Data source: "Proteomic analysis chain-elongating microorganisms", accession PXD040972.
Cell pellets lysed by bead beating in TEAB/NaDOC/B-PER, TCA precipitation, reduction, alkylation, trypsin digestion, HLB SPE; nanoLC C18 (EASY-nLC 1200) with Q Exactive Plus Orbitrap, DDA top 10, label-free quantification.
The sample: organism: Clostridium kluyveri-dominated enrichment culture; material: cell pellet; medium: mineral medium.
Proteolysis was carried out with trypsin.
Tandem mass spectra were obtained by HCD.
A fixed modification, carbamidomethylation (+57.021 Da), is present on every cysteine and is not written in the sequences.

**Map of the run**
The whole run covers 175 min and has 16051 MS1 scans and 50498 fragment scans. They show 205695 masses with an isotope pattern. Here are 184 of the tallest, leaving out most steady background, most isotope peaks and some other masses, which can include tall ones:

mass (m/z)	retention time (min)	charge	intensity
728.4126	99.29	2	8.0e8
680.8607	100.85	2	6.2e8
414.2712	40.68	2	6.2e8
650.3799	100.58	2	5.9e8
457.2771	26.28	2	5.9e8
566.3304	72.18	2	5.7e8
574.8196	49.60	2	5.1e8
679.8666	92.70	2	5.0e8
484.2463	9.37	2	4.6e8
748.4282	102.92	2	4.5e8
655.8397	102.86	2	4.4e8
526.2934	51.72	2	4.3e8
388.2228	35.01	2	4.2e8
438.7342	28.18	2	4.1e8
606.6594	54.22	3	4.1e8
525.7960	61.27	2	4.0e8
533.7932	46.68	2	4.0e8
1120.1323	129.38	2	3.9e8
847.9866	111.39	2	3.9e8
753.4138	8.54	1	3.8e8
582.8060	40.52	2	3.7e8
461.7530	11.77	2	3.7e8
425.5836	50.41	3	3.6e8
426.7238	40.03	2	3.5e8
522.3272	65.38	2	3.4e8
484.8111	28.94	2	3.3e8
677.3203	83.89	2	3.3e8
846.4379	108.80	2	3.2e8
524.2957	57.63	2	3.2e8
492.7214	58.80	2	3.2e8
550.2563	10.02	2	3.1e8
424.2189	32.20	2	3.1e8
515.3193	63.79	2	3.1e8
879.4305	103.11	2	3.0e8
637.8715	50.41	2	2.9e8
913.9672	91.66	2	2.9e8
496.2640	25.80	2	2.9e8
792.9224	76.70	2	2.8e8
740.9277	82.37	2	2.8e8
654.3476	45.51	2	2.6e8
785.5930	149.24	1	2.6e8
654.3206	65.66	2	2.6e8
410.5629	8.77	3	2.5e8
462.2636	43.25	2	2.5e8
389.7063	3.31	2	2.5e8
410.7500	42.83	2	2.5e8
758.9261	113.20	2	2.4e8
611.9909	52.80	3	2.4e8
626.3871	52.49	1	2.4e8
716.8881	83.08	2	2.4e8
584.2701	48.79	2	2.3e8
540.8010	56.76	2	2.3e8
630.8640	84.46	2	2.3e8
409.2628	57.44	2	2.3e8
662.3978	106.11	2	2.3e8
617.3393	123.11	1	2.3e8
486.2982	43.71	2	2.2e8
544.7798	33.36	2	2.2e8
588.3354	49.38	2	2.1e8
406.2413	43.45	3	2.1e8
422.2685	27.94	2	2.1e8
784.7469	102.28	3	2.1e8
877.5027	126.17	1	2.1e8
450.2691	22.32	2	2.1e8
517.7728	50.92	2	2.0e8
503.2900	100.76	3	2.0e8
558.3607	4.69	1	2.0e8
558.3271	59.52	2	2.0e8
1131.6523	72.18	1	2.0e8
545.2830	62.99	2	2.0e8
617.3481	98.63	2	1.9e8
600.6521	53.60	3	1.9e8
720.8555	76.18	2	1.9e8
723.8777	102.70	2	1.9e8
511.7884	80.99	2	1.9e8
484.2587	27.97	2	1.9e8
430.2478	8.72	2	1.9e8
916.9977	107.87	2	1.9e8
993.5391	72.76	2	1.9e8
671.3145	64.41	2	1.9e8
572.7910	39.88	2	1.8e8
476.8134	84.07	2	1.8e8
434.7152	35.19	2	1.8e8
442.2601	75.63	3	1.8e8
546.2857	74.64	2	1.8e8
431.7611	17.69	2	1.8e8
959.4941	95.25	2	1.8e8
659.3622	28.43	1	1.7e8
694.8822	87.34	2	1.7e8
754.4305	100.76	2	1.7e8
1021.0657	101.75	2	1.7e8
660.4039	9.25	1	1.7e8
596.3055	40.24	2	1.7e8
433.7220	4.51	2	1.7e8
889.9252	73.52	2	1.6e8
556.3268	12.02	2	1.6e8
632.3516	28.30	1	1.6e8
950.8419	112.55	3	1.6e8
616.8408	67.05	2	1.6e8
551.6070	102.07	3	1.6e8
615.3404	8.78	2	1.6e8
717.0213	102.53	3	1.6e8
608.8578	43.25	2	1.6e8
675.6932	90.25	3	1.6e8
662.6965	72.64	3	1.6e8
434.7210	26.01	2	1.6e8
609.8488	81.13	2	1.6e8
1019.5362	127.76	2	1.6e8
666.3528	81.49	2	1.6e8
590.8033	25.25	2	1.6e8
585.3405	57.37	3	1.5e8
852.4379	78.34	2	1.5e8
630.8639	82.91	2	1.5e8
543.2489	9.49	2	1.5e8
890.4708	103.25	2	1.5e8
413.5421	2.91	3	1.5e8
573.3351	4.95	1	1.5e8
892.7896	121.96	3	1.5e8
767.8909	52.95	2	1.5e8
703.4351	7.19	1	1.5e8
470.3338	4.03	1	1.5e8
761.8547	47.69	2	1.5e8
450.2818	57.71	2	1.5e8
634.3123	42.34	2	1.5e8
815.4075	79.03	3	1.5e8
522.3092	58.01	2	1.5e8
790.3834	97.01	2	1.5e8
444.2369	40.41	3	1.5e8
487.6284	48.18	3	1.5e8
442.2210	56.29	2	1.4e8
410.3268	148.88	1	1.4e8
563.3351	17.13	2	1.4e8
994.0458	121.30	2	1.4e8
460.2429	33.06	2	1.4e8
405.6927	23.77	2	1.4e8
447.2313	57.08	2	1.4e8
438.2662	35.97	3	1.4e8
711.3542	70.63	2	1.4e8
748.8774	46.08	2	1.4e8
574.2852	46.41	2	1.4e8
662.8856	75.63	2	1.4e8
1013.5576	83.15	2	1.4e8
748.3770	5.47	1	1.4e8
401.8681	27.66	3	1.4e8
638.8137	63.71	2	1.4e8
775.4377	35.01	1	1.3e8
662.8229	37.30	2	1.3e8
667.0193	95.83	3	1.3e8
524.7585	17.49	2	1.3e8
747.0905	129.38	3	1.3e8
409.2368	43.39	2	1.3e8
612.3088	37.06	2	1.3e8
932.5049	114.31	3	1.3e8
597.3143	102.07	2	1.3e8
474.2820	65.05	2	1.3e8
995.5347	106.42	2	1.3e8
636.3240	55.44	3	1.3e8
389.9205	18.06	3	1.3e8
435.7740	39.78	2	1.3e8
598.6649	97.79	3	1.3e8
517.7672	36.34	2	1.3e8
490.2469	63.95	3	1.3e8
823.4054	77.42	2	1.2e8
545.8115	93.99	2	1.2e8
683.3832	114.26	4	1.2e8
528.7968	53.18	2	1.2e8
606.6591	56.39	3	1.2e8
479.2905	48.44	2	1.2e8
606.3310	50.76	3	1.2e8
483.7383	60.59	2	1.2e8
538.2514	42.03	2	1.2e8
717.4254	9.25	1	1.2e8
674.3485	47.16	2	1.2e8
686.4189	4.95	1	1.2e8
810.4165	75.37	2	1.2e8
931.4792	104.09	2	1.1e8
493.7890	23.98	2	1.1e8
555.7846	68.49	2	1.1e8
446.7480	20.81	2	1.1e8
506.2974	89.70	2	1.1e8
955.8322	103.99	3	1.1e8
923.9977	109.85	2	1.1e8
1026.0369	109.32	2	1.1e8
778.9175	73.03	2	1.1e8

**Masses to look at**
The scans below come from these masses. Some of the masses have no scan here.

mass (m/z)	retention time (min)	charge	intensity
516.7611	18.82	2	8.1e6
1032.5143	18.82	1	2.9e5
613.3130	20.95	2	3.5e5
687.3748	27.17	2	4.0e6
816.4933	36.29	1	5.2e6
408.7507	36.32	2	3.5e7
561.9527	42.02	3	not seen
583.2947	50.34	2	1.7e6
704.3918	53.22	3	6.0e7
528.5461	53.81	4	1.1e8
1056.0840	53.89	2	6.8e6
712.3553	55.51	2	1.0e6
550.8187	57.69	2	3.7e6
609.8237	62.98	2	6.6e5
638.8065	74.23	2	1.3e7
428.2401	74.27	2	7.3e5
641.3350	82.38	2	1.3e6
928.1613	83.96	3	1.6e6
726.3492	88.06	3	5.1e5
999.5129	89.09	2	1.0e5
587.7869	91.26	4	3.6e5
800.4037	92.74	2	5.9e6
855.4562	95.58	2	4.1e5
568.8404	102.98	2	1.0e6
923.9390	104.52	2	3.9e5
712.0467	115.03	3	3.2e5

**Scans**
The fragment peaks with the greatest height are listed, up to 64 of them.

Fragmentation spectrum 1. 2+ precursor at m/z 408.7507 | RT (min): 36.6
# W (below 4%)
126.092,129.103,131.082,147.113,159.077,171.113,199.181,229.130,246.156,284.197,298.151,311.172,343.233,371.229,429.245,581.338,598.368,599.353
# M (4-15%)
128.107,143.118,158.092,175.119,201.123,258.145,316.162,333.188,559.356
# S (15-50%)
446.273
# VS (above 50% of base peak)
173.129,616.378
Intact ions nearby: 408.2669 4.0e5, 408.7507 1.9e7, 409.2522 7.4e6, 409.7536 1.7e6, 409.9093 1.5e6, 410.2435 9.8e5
Fragment matches: 175.119 y1 +R; 246.156 y2 +A; 333.188 y3 +S; 446.273 y4 +I; 559.356 y5 +I; 616.378 y6 +G; 201.123 b2 +SI; 258.145 b3 +G; 371.229 b4 +I; 158.092 y1-NH3; 229.130 y2-NH3; 316.162 y3-NH3; 429.245 y4-NH3; 598.368 y6-H2O; 599.353 y6-NH3; 173.129 a2; 343.233 a4; 131.082 int(SA-CO); 143.118 int(IG-CO); 159.077 int(SA); 171.113 int(IG); 284.197 int(IGI)
Proposed peptides: {"SIGIISAR": 0.99}

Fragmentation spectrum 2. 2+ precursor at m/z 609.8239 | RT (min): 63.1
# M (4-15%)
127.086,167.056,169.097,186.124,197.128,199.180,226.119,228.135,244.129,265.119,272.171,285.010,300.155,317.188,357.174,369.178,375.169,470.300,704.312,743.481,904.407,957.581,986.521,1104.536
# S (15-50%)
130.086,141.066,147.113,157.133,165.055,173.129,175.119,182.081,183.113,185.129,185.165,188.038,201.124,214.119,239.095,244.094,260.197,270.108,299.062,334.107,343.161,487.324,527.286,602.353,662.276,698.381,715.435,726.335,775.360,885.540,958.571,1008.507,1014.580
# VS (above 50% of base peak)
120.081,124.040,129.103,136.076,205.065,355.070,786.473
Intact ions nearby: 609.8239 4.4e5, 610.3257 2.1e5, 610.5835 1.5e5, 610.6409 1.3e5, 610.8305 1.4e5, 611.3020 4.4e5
Fragment matches: 147.113 y1 +K; 260.197 y2 +L; 487.324 y4 +QV; 602.353 y5 +D; 715.435 y6 +I; 786.473 y7 +A; 885.540 y8 +V; 1014.580 y9 +E; 205.065 b2 +GM(+15.99); 334.107 b3 +E; 129.103 y1-H2O; 130.086 y1-NH3; 470.300 y4-NH3; 141.066 b2-CH4SO; 270.108 b3-CH4SO; 369.178 b4-CH4SO; 300.155 int(EVA); 343.161 int(DQV); 357.174 int(IDQ)
Proposed peptides: {"GM(+15.99)EVAIDQVLK": 0.99}

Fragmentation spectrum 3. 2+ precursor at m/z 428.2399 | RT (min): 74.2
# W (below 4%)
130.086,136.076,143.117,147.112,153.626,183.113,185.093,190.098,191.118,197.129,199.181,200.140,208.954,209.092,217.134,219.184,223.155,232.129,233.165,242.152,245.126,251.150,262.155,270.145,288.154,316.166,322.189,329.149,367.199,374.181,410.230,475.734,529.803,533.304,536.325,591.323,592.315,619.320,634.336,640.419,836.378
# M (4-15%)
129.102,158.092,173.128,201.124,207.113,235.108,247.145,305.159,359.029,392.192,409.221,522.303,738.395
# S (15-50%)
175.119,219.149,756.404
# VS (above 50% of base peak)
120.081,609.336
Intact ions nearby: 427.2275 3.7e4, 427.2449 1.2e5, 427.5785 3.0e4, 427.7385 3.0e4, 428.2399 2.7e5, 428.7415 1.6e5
Fragment matches: 175.119 y1 +R; 322.189 y2 +F; 409.221 y3 +S; 522.303 y4 +I; 609.336 y5 +S; 756.404 y6 +F; 247.145 b2 +VF; 158.092 y1-NH3; 305.159 y2-NH3; 392.192 y3-NH3; 591.323 y5-H2O; 592.315 y5-NH3; 738.395 y6-H2O; 316.166 b3-H2O; 219.149 a2; 173.128 int(SI-CO); 183.113 int(SI-H2O); 201.124 int(SI); 207.113 int(FS-CO); 235.108 int(FS); 270.145 int(SIS-H2O); 288.154 int(SIS); 120.081 imm F
Proposed peptides: {"VFSISFR": 0.99}

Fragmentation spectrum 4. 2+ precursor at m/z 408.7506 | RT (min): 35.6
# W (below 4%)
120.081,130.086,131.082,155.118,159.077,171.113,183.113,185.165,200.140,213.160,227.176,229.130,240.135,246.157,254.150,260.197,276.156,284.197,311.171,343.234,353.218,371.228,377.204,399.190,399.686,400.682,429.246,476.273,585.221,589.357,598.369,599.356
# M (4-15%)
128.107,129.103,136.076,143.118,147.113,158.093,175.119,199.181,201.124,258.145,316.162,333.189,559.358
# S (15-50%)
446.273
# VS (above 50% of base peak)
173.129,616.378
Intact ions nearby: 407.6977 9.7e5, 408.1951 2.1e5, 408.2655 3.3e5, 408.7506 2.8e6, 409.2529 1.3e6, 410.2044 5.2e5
Same precursor as scan 1. Shared peaks include that scan's b3, b4, y1, y2, y3, y4, y5 and y6.
Fragment matches: 175.119 y1 +R; 246.157 y2 +A; 333.189 y3 +S; 446.273 y4 +I; 559.358 y5 +I; 616.378 y6 +G; 201.124 b2 +SI; 258.145 b3 +G; 371.228 b4 +I; 158.093 y1-NH3; 229.130 y2-NH3; 316.162 y3-NH3; 429.246 y4-NH3; 598.369 y6-H2O; 599.356 y6-NH3; 183.113 b2-H2O; 240.135 b3-H2O; 353.218 b4-H2O; 173.129 a2; 343.234 a4; 131.082 int(SA-CO); 143.118 int(IG-CO); 159.077 int(SA); 171.113 int(IG); 199.181 int(II-CO); 227.176 int(II); 284.197 int(IGI)
Proposed peptides: {"SIGIISAR": 0.99}

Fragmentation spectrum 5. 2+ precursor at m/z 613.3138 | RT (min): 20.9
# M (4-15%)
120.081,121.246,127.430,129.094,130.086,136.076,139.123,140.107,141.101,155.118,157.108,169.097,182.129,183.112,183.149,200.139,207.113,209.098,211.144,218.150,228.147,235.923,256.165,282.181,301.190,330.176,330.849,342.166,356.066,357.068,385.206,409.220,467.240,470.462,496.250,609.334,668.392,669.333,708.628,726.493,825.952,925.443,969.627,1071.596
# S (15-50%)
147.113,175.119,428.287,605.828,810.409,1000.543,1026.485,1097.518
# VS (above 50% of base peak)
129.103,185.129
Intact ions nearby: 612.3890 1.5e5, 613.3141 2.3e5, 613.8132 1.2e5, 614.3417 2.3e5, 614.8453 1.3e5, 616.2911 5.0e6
Fragment matches: 175.119 y1 +R; 409.220 y3 +SF; 496.250 y4 +S; 609.334 y5 +I; 810.409 y7 +SN; 925.443 y8 +D; 1026.485 y9 +T; 1097.518 y10 +A; 200.139 b2 +KA; 301.190 b3 +T; 157.108 y1-H2O; 182.129 b2-H2O; 183.112 b2-NH3; 120.081 imm F
Proposed peptides: {"KATDSNISSFR": 0.99}

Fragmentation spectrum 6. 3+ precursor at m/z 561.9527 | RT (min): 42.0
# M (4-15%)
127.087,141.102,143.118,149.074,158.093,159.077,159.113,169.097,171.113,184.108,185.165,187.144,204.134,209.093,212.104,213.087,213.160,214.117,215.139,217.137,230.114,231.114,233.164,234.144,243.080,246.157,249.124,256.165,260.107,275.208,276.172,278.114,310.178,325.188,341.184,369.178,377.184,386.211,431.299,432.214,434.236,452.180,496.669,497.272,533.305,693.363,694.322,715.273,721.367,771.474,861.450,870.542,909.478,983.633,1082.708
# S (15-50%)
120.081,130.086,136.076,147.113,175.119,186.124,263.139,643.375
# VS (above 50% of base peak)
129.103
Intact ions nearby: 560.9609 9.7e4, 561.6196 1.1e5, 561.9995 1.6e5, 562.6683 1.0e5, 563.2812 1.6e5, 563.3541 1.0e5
Fragment matches: 147.113 y1 +K; 204.134 y2 +G; 159.113 y3++ +L; 693.363 y7; 861.450 y9 +PA; 129.103 y1-H2O; 130.086 y1-NH3; 186.124 y2-H2O; 120.081 imm F
Proposed peptides: {"KSDSEFKPASM(+15.99)AALGK via the M+1 peak": 0.90}

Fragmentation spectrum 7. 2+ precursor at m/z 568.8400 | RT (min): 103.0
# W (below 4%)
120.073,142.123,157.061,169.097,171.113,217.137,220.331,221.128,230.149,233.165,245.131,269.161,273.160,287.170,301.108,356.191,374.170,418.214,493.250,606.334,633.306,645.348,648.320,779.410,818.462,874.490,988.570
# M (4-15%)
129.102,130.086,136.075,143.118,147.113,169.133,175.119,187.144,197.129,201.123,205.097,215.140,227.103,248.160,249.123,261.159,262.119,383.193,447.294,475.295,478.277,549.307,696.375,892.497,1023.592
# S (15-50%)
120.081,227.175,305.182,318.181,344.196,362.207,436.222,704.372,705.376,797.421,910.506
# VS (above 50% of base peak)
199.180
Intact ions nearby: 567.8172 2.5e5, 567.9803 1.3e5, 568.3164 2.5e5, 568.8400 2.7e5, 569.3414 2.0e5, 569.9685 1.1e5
Fragment matches: 147.113 y1 +K; 248.160 y2 +T; 305.182 y3 +G; 436.222 y4 +M; 549.307 y5 +L; 696.375 y6 +F; 797.421 y7 +T; 910.506 y8 +I; 1023.592 y9 +I; 227.175 b2 +II; 129.102 y1-H2O; 130.086 y1-NH3; 230.149 y2-H2O; 287.170 y3-H2O; 418.214 y4-H2O; 779.410 y7-H2O; 892.497 y8-H2O; 199.180 a2; 187.144 int(IT-CO); 197.129 int(IT-H2O); 215.140 int(IT); 217.137 int(LM-CO); 221.128 int(TF-CO); 233.165 int(FL-CO); 245.131 int(LM); 249.123 int(TF); 261.159 int(FL); 344.196 int(ITF-H2O); 362.207 int(ITF); 493.250 int(TFLM); 120.081 imm F
Proposed peptides: {"IIITFLMGTK": 0.99}

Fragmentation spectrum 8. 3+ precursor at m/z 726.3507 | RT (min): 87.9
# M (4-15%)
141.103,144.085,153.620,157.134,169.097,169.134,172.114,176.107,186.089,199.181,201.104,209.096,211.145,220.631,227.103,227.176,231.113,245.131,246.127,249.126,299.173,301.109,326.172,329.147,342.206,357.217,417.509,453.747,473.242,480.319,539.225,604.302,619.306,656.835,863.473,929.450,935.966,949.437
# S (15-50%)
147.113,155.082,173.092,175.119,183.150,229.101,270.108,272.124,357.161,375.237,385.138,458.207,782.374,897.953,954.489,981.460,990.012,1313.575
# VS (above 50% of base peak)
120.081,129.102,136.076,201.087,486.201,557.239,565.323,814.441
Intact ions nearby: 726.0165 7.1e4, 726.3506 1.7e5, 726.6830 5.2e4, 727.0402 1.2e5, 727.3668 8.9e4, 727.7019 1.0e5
Fragment matches: 175.119 y1 +R; 565.323 y5; 782.374 y7 +GC; 929.450 y8 +F; 1313.575 y12; 863.473 b7; 120.081 imm F; 136.076 imm Y
Proposed peptides: {"KYDLLMVPGDDFGCPGHVR via the M+1 peak": 0.75}

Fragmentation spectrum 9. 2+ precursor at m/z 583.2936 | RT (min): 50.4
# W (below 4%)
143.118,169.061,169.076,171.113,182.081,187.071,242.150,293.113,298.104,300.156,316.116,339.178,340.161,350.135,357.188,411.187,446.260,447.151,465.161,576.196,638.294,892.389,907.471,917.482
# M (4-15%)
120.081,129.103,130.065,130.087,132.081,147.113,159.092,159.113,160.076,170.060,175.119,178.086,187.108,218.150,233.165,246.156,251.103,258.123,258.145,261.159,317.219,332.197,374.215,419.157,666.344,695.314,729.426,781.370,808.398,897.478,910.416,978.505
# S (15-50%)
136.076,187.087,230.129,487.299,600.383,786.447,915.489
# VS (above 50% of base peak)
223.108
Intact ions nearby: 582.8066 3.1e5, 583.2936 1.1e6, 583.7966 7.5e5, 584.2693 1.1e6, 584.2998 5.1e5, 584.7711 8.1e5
Fragment matches: 175.119 y1 +R; 246.156 y2 +A; 374.215 y3 +Q; 487.299 y4 +I; 600.383 y5 +L; 729.426 y6 +E; 786.447 y7 +G; 915.489 y8 +E; 251.103 b2 +SY; 357.188 y3-NH3; 897.478 y8-H2O; 419.157 b4-H2O; 223.108 a2; 169.061 int(EG-H2O); 187.071 int(EG); 242.150 int(IQ); 293.113 int(YE); 298.104 int(EGE-H2O); 300.156 int(GEL); 316.116 int(EGE); 350.135 int(YEG); 136.076 imm Y
Proposed peptides: {"SYEGELIQAR": 0.99}

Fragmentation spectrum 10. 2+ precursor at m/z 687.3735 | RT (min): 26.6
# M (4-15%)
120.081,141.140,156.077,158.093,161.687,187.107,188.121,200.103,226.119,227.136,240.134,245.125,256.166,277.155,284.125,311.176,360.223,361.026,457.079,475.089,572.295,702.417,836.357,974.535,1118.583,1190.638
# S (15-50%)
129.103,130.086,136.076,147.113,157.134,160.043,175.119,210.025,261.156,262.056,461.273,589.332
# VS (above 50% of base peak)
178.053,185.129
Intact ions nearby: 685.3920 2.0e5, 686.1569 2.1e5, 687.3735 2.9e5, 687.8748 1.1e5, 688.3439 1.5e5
Fragment matches: 147.113 y1 +K; 261.156 y2 +N; 360.223 y3 +V; 461.273 y4 +T; 589.332 y5 +Q; 702.417 y6 +I; 974.535 y9 +GTN; 1118.583 y11 +GS; 185.129 b2 +IA; 256.166 b3 +A; 129.103 y1-H2O; 130.086 y1-NH3; 157.134 a2; 200.103 int(AAG)
Proposed peptides: {"IAAGSGTNIQTVNK": 0.99}

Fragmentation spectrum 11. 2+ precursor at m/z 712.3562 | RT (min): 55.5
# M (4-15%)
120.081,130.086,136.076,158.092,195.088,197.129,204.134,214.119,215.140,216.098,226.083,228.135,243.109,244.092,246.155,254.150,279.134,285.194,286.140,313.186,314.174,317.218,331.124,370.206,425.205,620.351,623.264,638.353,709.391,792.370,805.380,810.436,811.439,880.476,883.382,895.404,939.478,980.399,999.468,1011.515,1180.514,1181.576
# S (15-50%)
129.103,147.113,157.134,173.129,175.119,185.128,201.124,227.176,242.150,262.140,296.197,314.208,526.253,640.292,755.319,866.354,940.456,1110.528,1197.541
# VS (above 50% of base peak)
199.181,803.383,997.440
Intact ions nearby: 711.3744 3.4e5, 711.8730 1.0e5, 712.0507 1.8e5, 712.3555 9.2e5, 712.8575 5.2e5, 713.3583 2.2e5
Fragment matches: 147.113 y1 +K; 262.140 y2 +D; 425.205 y3 +Y; 526.253 y4 +T; 640.292 y5 +N; 755.319 y6 +N(+0.98); 883.382 y7 +Q; 1197.541 y10 +SLN; 227.176 b2 +LL; 314.208 b3 +S; 129.103 y1-H2O; 130.086 y1-NH3; 623.264 y5-NH3; 866.354 y7-NH3; 980.399 y8-NH3; 1180.514 y10-NH3; 296.197 b3-H2O; 199.181 a2; 173.129 int(LS-CO); 201.124 int(LS); 216.098 int(NT); 228.135 int(LN); 243.109 int(NQ); 244.092 int(QN(+0.98)); 331.124 int(N(+0.98)NT); 136.076 imm Y
Proposed peptides: {"LLSLNQN(+0.98)NTYDK": 0.90, "LLSLNQNN(+0.98)TYDK": 0.10}

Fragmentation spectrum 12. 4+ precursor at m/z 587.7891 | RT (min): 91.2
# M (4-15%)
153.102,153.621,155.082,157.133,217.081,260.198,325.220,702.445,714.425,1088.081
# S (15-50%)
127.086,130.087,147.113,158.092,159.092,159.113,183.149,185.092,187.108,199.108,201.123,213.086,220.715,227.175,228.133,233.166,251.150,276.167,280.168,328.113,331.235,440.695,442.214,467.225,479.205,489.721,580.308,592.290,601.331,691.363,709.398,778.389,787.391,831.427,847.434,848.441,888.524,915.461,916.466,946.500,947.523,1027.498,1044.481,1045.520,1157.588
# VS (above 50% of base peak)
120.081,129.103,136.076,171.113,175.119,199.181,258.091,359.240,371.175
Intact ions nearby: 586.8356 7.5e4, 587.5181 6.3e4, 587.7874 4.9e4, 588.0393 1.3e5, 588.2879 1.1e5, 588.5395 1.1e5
Fragment matches: 175.119 y1 +R; 479.205 y4 +CGS; 592.290 y5 +L; 691.363 y6 +V; 778.389 y7 +S; 915.461 y8 +H; 1044.481 y9 +E; 1157.588 y10 +L; 199.108 b2 +TP; 158.092 y1-NH3; 171.113 a2; 228.133 int(GVA); 328.113 int(PDD); 467.225 int(LEHS); 916.466 y8 isotope
Proposed peptides: {"TPPDDSTGVAHILEHSVLCGSR": 0.90}

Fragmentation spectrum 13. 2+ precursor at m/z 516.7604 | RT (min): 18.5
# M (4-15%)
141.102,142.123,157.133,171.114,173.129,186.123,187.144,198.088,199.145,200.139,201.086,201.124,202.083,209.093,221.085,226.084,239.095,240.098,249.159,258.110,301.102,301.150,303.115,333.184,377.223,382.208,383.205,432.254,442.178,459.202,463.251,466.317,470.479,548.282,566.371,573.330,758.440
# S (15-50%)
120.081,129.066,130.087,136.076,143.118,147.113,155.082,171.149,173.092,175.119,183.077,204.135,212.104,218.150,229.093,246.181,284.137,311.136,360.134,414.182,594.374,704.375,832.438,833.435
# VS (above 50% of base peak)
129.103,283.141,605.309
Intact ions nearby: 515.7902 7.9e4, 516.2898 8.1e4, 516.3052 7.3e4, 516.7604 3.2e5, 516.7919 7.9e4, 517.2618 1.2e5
Fragment matches: 147.113 y1 +K; 246.181 y2 +V; 377.223 y3 +M; 548.282 y5 +GN; 605.309 y6 +G; 704.375 y7 +V; 832.438 y9 +GA; 201.086 b2 +EA; 258.110 b3 +G; 129.103 y1-H2O; 130.087 y1-NH3; 183.077 b2-H2O; 240.098 b3-H2O; 311.136 b4-H2O; 173.092 a2; 229.093 int(GGN); 303.115 int(GNM); 360.134 int(GGNM); 833.435 y9 isotope
Proposed peptides: {"EAGAVGGNMVK": 0.99}

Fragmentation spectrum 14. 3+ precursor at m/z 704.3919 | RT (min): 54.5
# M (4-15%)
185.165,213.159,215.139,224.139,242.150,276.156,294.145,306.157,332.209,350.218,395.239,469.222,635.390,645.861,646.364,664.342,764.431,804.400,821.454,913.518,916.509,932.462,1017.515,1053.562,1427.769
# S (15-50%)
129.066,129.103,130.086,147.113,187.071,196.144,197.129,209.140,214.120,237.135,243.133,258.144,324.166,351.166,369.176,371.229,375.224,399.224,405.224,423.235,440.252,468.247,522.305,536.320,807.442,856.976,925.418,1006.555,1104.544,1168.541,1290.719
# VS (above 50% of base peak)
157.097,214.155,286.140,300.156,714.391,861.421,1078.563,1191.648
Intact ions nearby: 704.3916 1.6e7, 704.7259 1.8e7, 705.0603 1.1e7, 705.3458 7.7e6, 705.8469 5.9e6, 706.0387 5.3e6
Fragment matches: 147.113 y1 +K; 276.156 y2 +E; 375.224 y3 +V; 1078.563 y9; 1191.648 y10 +I; 1290.719 y11 +V; 645.861 y11++; 1427.769 y12 +H; 714.391 y12++; 807.442 y14++ +SV; 856.976 y15++ +V; 913.518 y16++ +L; 1006.555 y18++ +GE; 157.097 b2 +VG; 286.140 b3 +E; 399.224 b4 +L; 821.454 b8; 130.086 y1-NH3; 129.103 a2; 258.144 a3; 371.229 a4; 185.165 int(LV-CO); 187.071 int(GE); 209.140 int(VH-CO); 213.159 int(LV); 215.139 int(EL-CO); 237.135 int(VH); 243.133 int(EL); 300.156 int(GEL); 306.157 int(SVH-H2O); 324.166 int(SVH); 350.218 int(HVI); 423.235 int(VSVH); 646.364 y11++ isotope
Proposed peptides: {"VGELVSVHVIPRPHTDVEK": 0.95}

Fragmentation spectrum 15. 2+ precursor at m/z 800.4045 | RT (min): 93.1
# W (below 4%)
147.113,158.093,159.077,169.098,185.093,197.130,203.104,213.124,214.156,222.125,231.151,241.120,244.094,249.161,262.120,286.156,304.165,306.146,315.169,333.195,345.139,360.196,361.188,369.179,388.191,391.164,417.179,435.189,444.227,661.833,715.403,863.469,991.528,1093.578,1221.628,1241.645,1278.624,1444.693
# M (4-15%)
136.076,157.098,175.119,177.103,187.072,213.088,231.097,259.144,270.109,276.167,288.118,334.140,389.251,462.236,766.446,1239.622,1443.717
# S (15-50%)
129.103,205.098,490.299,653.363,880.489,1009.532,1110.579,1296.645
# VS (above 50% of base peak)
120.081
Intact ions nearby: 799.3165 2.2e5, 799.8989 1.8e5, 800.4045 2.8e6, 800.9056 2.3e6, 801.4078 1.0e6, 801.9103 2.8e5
Fragment matches: 175.119 y1 +R; 276.167 y2 +T; 389.251 y3 +I; 490.299 y4 +T; 653.363 y5 +Y; 766.446 y6 +I; 880.489 y7 +N; 1009.532 y8 +E; 1110.579 y9 +T; 1239.622 y10 +E; 1296.645 y11 +G; 1443.717 y12 +F; 157.098 b2 +GV; 304.165 b3 +F; 361.188 b4 +G; 158.093 y1-NH3; 259.144 y2-NH3; 863.469 y7-NH3; 991.528 y8-H2O; 1278.624 y11-H2O; 286.156 b3-H2O; 129.103 a2; 333.195 a4; 159.077 int(GE-CO); 177.103 int(FG-CO); 187.072 int(GE); 203.104 int(ET-CO); 205.098 int(FG); 213.088 int(ET-H2O); 231.097 int(ET); 244.094 int(EN); 270.109 int(GET-H2O); 288.118 int(GET); 334.140 int(FGE); 345.139 int(TEN); 435.189 int(FGET); 120.081 imm F; 136.076 imm Y
Proposed peptides: {"GVFGETENIYTITR": 0.99}

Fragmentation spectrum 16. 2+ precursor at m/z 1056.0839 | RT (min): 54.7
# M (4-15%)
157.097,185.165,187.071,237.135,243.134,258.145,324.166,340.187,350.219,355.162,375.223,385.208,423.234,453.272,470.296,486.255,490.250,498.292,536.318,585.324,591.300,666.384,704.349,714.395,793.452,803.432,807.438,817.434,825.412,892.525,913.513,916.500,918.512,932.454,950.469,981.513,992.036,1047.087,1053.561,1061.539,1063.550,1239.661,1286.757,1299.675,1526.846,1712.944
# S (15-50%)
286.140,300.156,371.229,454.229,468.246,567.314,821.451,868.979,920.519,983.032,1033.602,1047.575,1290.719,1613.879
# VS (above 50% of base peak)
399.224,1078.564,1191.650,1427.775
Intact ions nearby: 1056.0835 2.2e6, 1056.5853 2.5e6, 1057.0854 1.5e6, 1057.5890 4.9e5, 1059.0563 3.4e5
Same neutral mass as scan 14, at another charge and at about the same time. Recurring here: scan 14's y3, y9, y10, y11, y12, y12++, y14++ and y16++.
Fragment matches: 375.223 y3 +VEK; 490.250 y4 +D; 591.300 y5 +T; 825.412 y7 +PH; 981.513 y8 +R; 1078.564 y9 +P; 1191.650 y10 +I; 1290.719 y11 +V; 1427.775 y12 +H; 714.395 y12++; 1526.846 y13 +V; 1613.879 y14 +S; 807.438 y14++; 1712.944 y15 +V; 913.513 y16++ +L; 157.097 b2 +VG; 286.140 b3 +E; 399.224 b4 +L; 498.292 b5 +V; 585.324 b6 +S; 821.451 b8 +VH; 920.519 b9 +V; 1033.602 b10 +I; 1286.757 b12 +PR; 868.979 b16++; 918.512 b17++ +V; 983.032 b18++ +E; 1061.539 y9-NH3; 567.314 b6-H2O; 666.384 b7-H2O; 258.145 a3; 371.229 a4; 470.296 a5; 793.452 a8; 892.525 a9; 1047.087 p-H2O++; 1047.575 p-NH3++; 187.071 int(GE); 237.135 int(VH); 243.134 int(EL); 300.156 int(GEL); 324.166 int(SVH); 350.219 int(HVI); 423.234 int(VSVH); 704.349 int(PRPHTD)
Proposed peptides: {"VGELVSVHVIPRPHTDVEK": 0.50, "VGEVISVHVIPRPHTDVEK": 0.45}

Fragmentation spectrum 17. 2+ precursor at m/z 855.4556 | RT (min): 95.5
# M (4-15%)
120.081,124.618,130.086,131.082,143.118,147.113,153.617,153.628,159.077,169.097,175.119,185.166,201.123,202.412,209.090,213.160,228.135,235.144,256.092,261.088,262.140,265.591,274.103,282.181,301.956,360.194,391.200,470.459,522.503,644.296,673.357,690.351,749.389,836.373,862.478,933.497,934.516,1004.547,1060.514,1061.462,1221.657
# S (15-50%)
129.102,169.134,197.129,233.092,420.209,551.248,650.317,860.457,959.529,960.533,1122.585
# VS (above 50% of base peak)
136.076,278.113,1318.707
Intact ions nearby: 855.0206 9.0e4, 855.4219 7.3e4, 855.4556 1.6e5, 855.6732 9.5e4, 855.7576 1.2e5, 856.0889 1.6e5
Fragment matches: 175.119 y1 +R; 690.351 y6; 860.457 y8 +GL; 959.529 y9 +V; 1122.585 y10 +Y; 1221.657 y11 +V; 1318.707 y12 +P; 278.113 b2 +YN; 391.200 b3 +I; 261.088 b2-NH3; 169.134 int(PV-CO); 197.129 int(PV); 201.123 int(LS); 228.135 int(NI); 360.194 int(PVY); 136.076 imm Y; 960.533 y9 isotope
Proposed peptides: {"YNIPVYVGLSNSNIR via the M+1 peak": 0.99}

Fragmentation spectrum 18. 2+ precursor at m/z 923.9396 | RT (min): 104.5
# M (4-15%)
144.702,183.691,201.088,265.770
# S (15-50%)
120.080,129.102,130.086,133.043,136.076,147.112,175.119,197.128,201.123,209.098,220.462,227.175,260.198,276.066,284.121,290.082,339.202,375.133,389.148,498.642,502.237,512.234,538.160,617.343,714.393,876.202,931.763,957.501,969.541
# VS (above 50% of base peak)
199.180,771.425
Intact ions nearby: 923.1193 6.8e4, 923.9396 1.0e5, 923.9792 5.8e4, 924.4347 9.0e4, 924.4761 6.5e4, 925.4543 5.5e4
Fragment matches: 147.112 y1 +K; 260.198 y2 +L; 617.343 y5 +EID; 771.425 y7 +PG; 957.501 y8 +W; 227.175 b2 +IL; 502.237 b4 +CD; 129.102 y1-H2O; 130.086 y1-NH3; 199.180 a2; 375.133 int(CDV); 389.148 int(LCD); 512.234 int(PGEID); 133.043 imm C(cam)
Proposed peptides: {"ILCDVCEWPGEIDLK": 0.99}

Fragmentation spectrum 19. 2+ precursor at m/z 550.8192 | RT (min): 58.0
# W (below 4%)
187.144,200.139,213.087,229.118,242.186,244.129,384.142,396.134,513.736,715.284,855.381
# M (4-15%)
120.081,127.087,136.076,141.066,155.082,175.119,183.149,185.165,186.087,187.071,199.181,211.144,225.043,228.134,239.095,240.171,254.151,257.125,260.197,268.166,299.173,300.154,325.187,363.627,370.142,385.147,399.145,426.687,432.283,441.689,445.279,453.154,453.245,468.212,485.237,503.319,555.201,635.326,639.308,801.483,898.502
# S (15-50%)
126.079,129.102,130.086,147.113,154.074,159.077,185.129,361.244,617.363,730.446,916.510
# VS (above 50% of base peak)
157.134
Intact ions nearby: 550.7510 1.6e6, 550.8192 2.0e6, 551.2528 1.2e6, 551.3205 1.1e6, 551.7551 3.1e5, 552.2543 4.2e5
Fragment matches: 147.113 y1 +K; 260.197 y2 +L; 361.244 y3 +T; 432.283 y4 +A; 503.319 y5 +A; 617.363 y6 +N; 730.446 y7 +L; 801.483 y8 +A; 916.510 y9 +N(+0.98); 185.129 b2 +AL; 300.154 b3 +N(+0.98); 129.102 y1-H2O; 130.086 y1-NH3; 242.186 y2-H2O; 898.502 y9-H2O; 157.134 a2; 159.077 int(N(+0.98)A-CO); 186.087 int(NA); 187.071 int(N(+0.98)A); 200.139 int(LN-CO); 228.134 int(LN); 229.118 int(LN(+0.98)); 244.129 int(AAT); 257.125 int(NAA); 299.173 int(ALN)
Proposed peptides: {"ALN(+0.98)ALNAATLK": 0.99}

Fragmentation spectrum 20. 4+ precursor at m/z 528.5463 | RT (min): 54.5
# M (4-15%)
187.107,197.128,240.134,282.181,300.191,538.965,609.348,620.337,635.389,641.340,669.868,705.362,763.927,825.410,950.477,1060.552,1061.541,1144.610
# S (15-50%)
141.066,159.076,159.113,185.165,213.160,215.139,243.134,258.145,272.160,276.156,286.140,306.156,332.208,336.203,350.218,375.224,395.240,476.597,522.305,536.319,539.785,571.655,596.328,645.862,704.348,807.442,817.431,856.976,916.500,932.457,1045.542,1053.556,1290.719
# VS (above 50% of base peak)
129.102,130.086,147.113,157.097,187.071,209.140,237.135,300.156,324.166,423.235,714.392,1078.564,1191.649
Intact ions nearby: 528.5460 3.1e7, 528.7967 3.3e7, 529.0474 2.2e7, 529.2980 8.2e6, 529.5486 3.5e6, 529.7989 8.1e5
Same neutral mass as scan 14, in a different charge state and at about the same time. The peaks in common include that scan's y3, y9, y10, y11, y11++, y12++, y14++ and y15++.
Fragment matches: 147.113 y1 +K; 276.156 y2 +E; 375.224 y3 +V; 825.410 y7; 1078.564 y9 +PR; 539.785 y9++; 1191.649 y10 +I; 596.328 y10++; 1290.719 y11 +V; 645.862 y11++; 714.392 y12++ +H; 476.597 y12+++; 763.927 y13++ +V; 807.442 y14++ +S; 856.976 y15++ +V; 571.655 y15+++; 609.348 y16+++ +L; 157.097 b2 +VG; 286.140 b3 +E; 130.086 y1-NH3; 1060.552 y9-H2O; 1061.541 y9-NH3; 129.102 a2; 258.145 a3; 159.076 int(GE-CO); 159.113 int(VS-CO); 185.165 int(LV-CO); 187.071 int(GE); 187.107 int(VS); 209.140 int(VH-CO); 213.160 int(LV); 215.139 int(EL-CO); 237.135 int(VH); 243.134 int(EL); 282.181 int(LVS-H2O); 300.156 int(GEL); 300.191 int(LVS); 306.156 int(SVH-H2O); 324.166 int(SVH); 336.203 int(VHV); 350.218 int(HVI); 423.235 int(VSVH); 704.348 int(PRPHTD)
Proposed peptides: {"VGELVSVHVIPRPHTDVEK": 0.95}

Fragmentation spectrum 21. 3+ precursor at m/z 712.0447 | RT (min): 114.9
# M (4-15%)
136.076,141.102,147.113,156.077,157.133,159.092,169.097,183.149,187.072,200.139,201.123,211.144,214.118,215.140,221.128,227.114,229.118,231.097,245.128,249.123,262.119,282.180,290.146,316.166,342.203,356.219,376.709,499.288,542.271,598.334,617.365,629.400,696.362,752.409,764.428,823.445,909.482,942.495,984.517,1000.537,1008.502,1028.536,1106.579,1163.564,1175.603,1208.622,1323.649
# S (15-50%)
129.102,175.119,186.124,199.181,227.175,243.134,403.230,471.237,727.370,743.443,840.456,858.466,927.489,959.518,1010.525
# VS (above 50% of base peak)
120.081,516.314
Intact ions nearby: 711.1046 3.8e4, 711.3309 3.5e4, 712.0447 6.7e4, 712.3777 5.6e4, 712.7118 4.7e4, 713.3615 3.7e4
Fragment matches: 175.119 y1 +R; 290.146 y2 +D; 403.230 y3 +I; 516.314 y4 +L; 629.400 y5 +I; 743.443 y6 +N; 858.466 y7 +D; 959.518 y8 +T; 1106.579 y9 +F; 214.118 b2 +NV; 598.334 b5 +IRD; 727.370 b6 +E; 840.456 b7 +L; 927.489 b8 +S; 1028.536 b9 +T; 1175.603 b10 +F; 499.288 y4-NH3; 942.495 y8-NH3; 909.482 b8-H2O; 186.124 a2; 1000.537 a9; 199.181 int(IL-CO); 201.123 int(LS); 215.140 int(EL-CO); 221.128 int(TF-CO); 227.175 int(IL); 229.118 int(ID); 243.134 int(EL); 249.123 int(TF); 342.203 int(LID); 120.081 imm F
Proposed peptides: {"NVIRDELSTFTDNILIDR": 0.99}

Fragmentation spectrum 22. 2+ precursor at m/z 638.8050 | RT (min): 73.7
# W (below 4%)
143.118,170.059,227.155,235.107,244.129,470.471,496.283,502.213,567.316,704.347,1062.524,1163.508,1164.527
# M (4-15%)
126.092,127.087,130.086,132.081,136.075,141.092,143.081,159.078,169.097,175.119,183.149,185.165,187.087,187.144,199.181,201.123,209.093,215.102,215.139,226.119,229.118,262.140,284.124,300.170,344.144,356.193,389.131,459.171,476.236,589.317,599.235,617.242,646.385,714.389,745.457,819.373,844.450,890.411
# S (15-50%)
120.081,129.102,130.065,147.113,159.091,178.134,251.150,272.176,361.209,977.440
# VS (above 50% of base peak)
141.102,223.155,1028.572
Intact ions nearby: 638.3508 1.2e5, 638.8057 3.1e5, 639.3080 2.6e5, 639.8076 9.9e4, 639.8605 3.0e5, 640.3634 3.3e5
Fragment matches: 147.113 y1 +K; 262.140 y2 +D; 361.209 y3 +V; 476.236 y4 +D; 589.317 y5 +L; 704.347 y6 +D; 819.373 y7 +D; 890.411 y8 +A; 977.440 y9 +S; 1163.508 y10 +W; 300.170 b2 +IW; 129.102 y1-H2O; 130.086 y1-NH3; 244.129 y2-H2O; 272.176 a2; 344.144 int(DDL); 389.131 int(SADD); 459.171 int(DDLD); 159.091 imm W
Proposed peptides: {"IWSADDLDVDK": 0.99}

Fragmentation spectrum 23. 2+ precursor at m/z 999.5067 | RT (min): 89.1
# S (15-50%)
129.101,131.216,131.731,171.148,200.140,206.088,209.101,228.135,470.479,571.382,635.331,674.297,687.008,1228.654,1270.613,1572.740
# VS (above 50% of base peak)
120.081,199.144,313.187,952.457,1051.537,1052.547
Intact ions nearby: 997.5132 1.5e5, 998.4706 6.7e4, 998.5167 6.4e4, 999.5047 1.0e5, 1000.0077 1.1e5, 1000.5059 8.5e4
Fragment matches: 635.331 y6; 952.457 y9 +TSE; 1051.537 y10 +V; 1572.740 y15; 199.144 b2 +VV; 313.187 b3 +N; 129.101 y1-H2O; 171.148 a2; 200.140 int(NI-CO); 228.135 int(NI); 120.081 imm F; 1052.547 y10 isotope
Proposed peptides: {"VVNIGSFTEVTSENSSSIK": 0.90}

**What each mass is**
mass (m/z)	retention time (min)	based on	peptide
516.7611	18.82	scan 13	EAGAVGGNMVK
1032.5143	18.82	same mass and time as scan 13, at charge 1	EAGAVGGNMVK
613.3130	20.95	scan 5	KATDSNISSFR
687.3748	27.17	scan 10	IAAGSGTNIQTVNK
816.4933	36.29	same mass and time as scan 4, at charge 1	SIGIISAR
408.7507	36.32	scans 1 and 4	SIGIISAR
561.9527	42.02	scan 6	KSDSEFKPASM(+15.99)AALGK via the M+1 peak
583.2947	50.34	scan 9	SYEGELIQAR
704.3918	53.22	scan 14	VGELVSVHVIPRPHTDVEK
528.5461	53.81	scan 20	VGELVSVHVIPRPHTDVEK
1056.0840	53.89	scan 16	VGELVSVHVIPRPHTDVEK (uncertain)
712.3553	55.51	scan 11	LLSLNQN(+0.98)NTYDK (site uncertain)
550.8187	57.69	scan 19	ALN(+0.98)ALNAATLK
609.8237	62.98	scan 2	GM(+15.99)EVAIDQVLK
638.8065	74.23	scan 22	IWSADDLDVDK
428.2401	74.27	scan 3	VFSISFR
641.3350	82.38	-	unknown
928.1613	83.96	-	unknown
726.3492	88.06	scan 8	KYDLLMVPGDDFGCPGHVR via the M+1 peak (uncertain)
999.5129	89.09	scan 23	VVNIGSFTEVTSENSSSIK
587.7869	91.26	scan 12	TPPDDSTGVAHILEHSVLCGSR
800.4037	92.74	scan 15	GVFGETENIYTITR
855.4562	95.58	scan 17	YNIPVYVGLSNSNIR via the M+1 peak
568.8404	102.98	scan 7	IIITFLMGTK
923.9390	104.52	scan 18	ILCDVCEWPGEIDLK
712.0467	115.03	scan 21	NVIRDELSTFTDNILIDR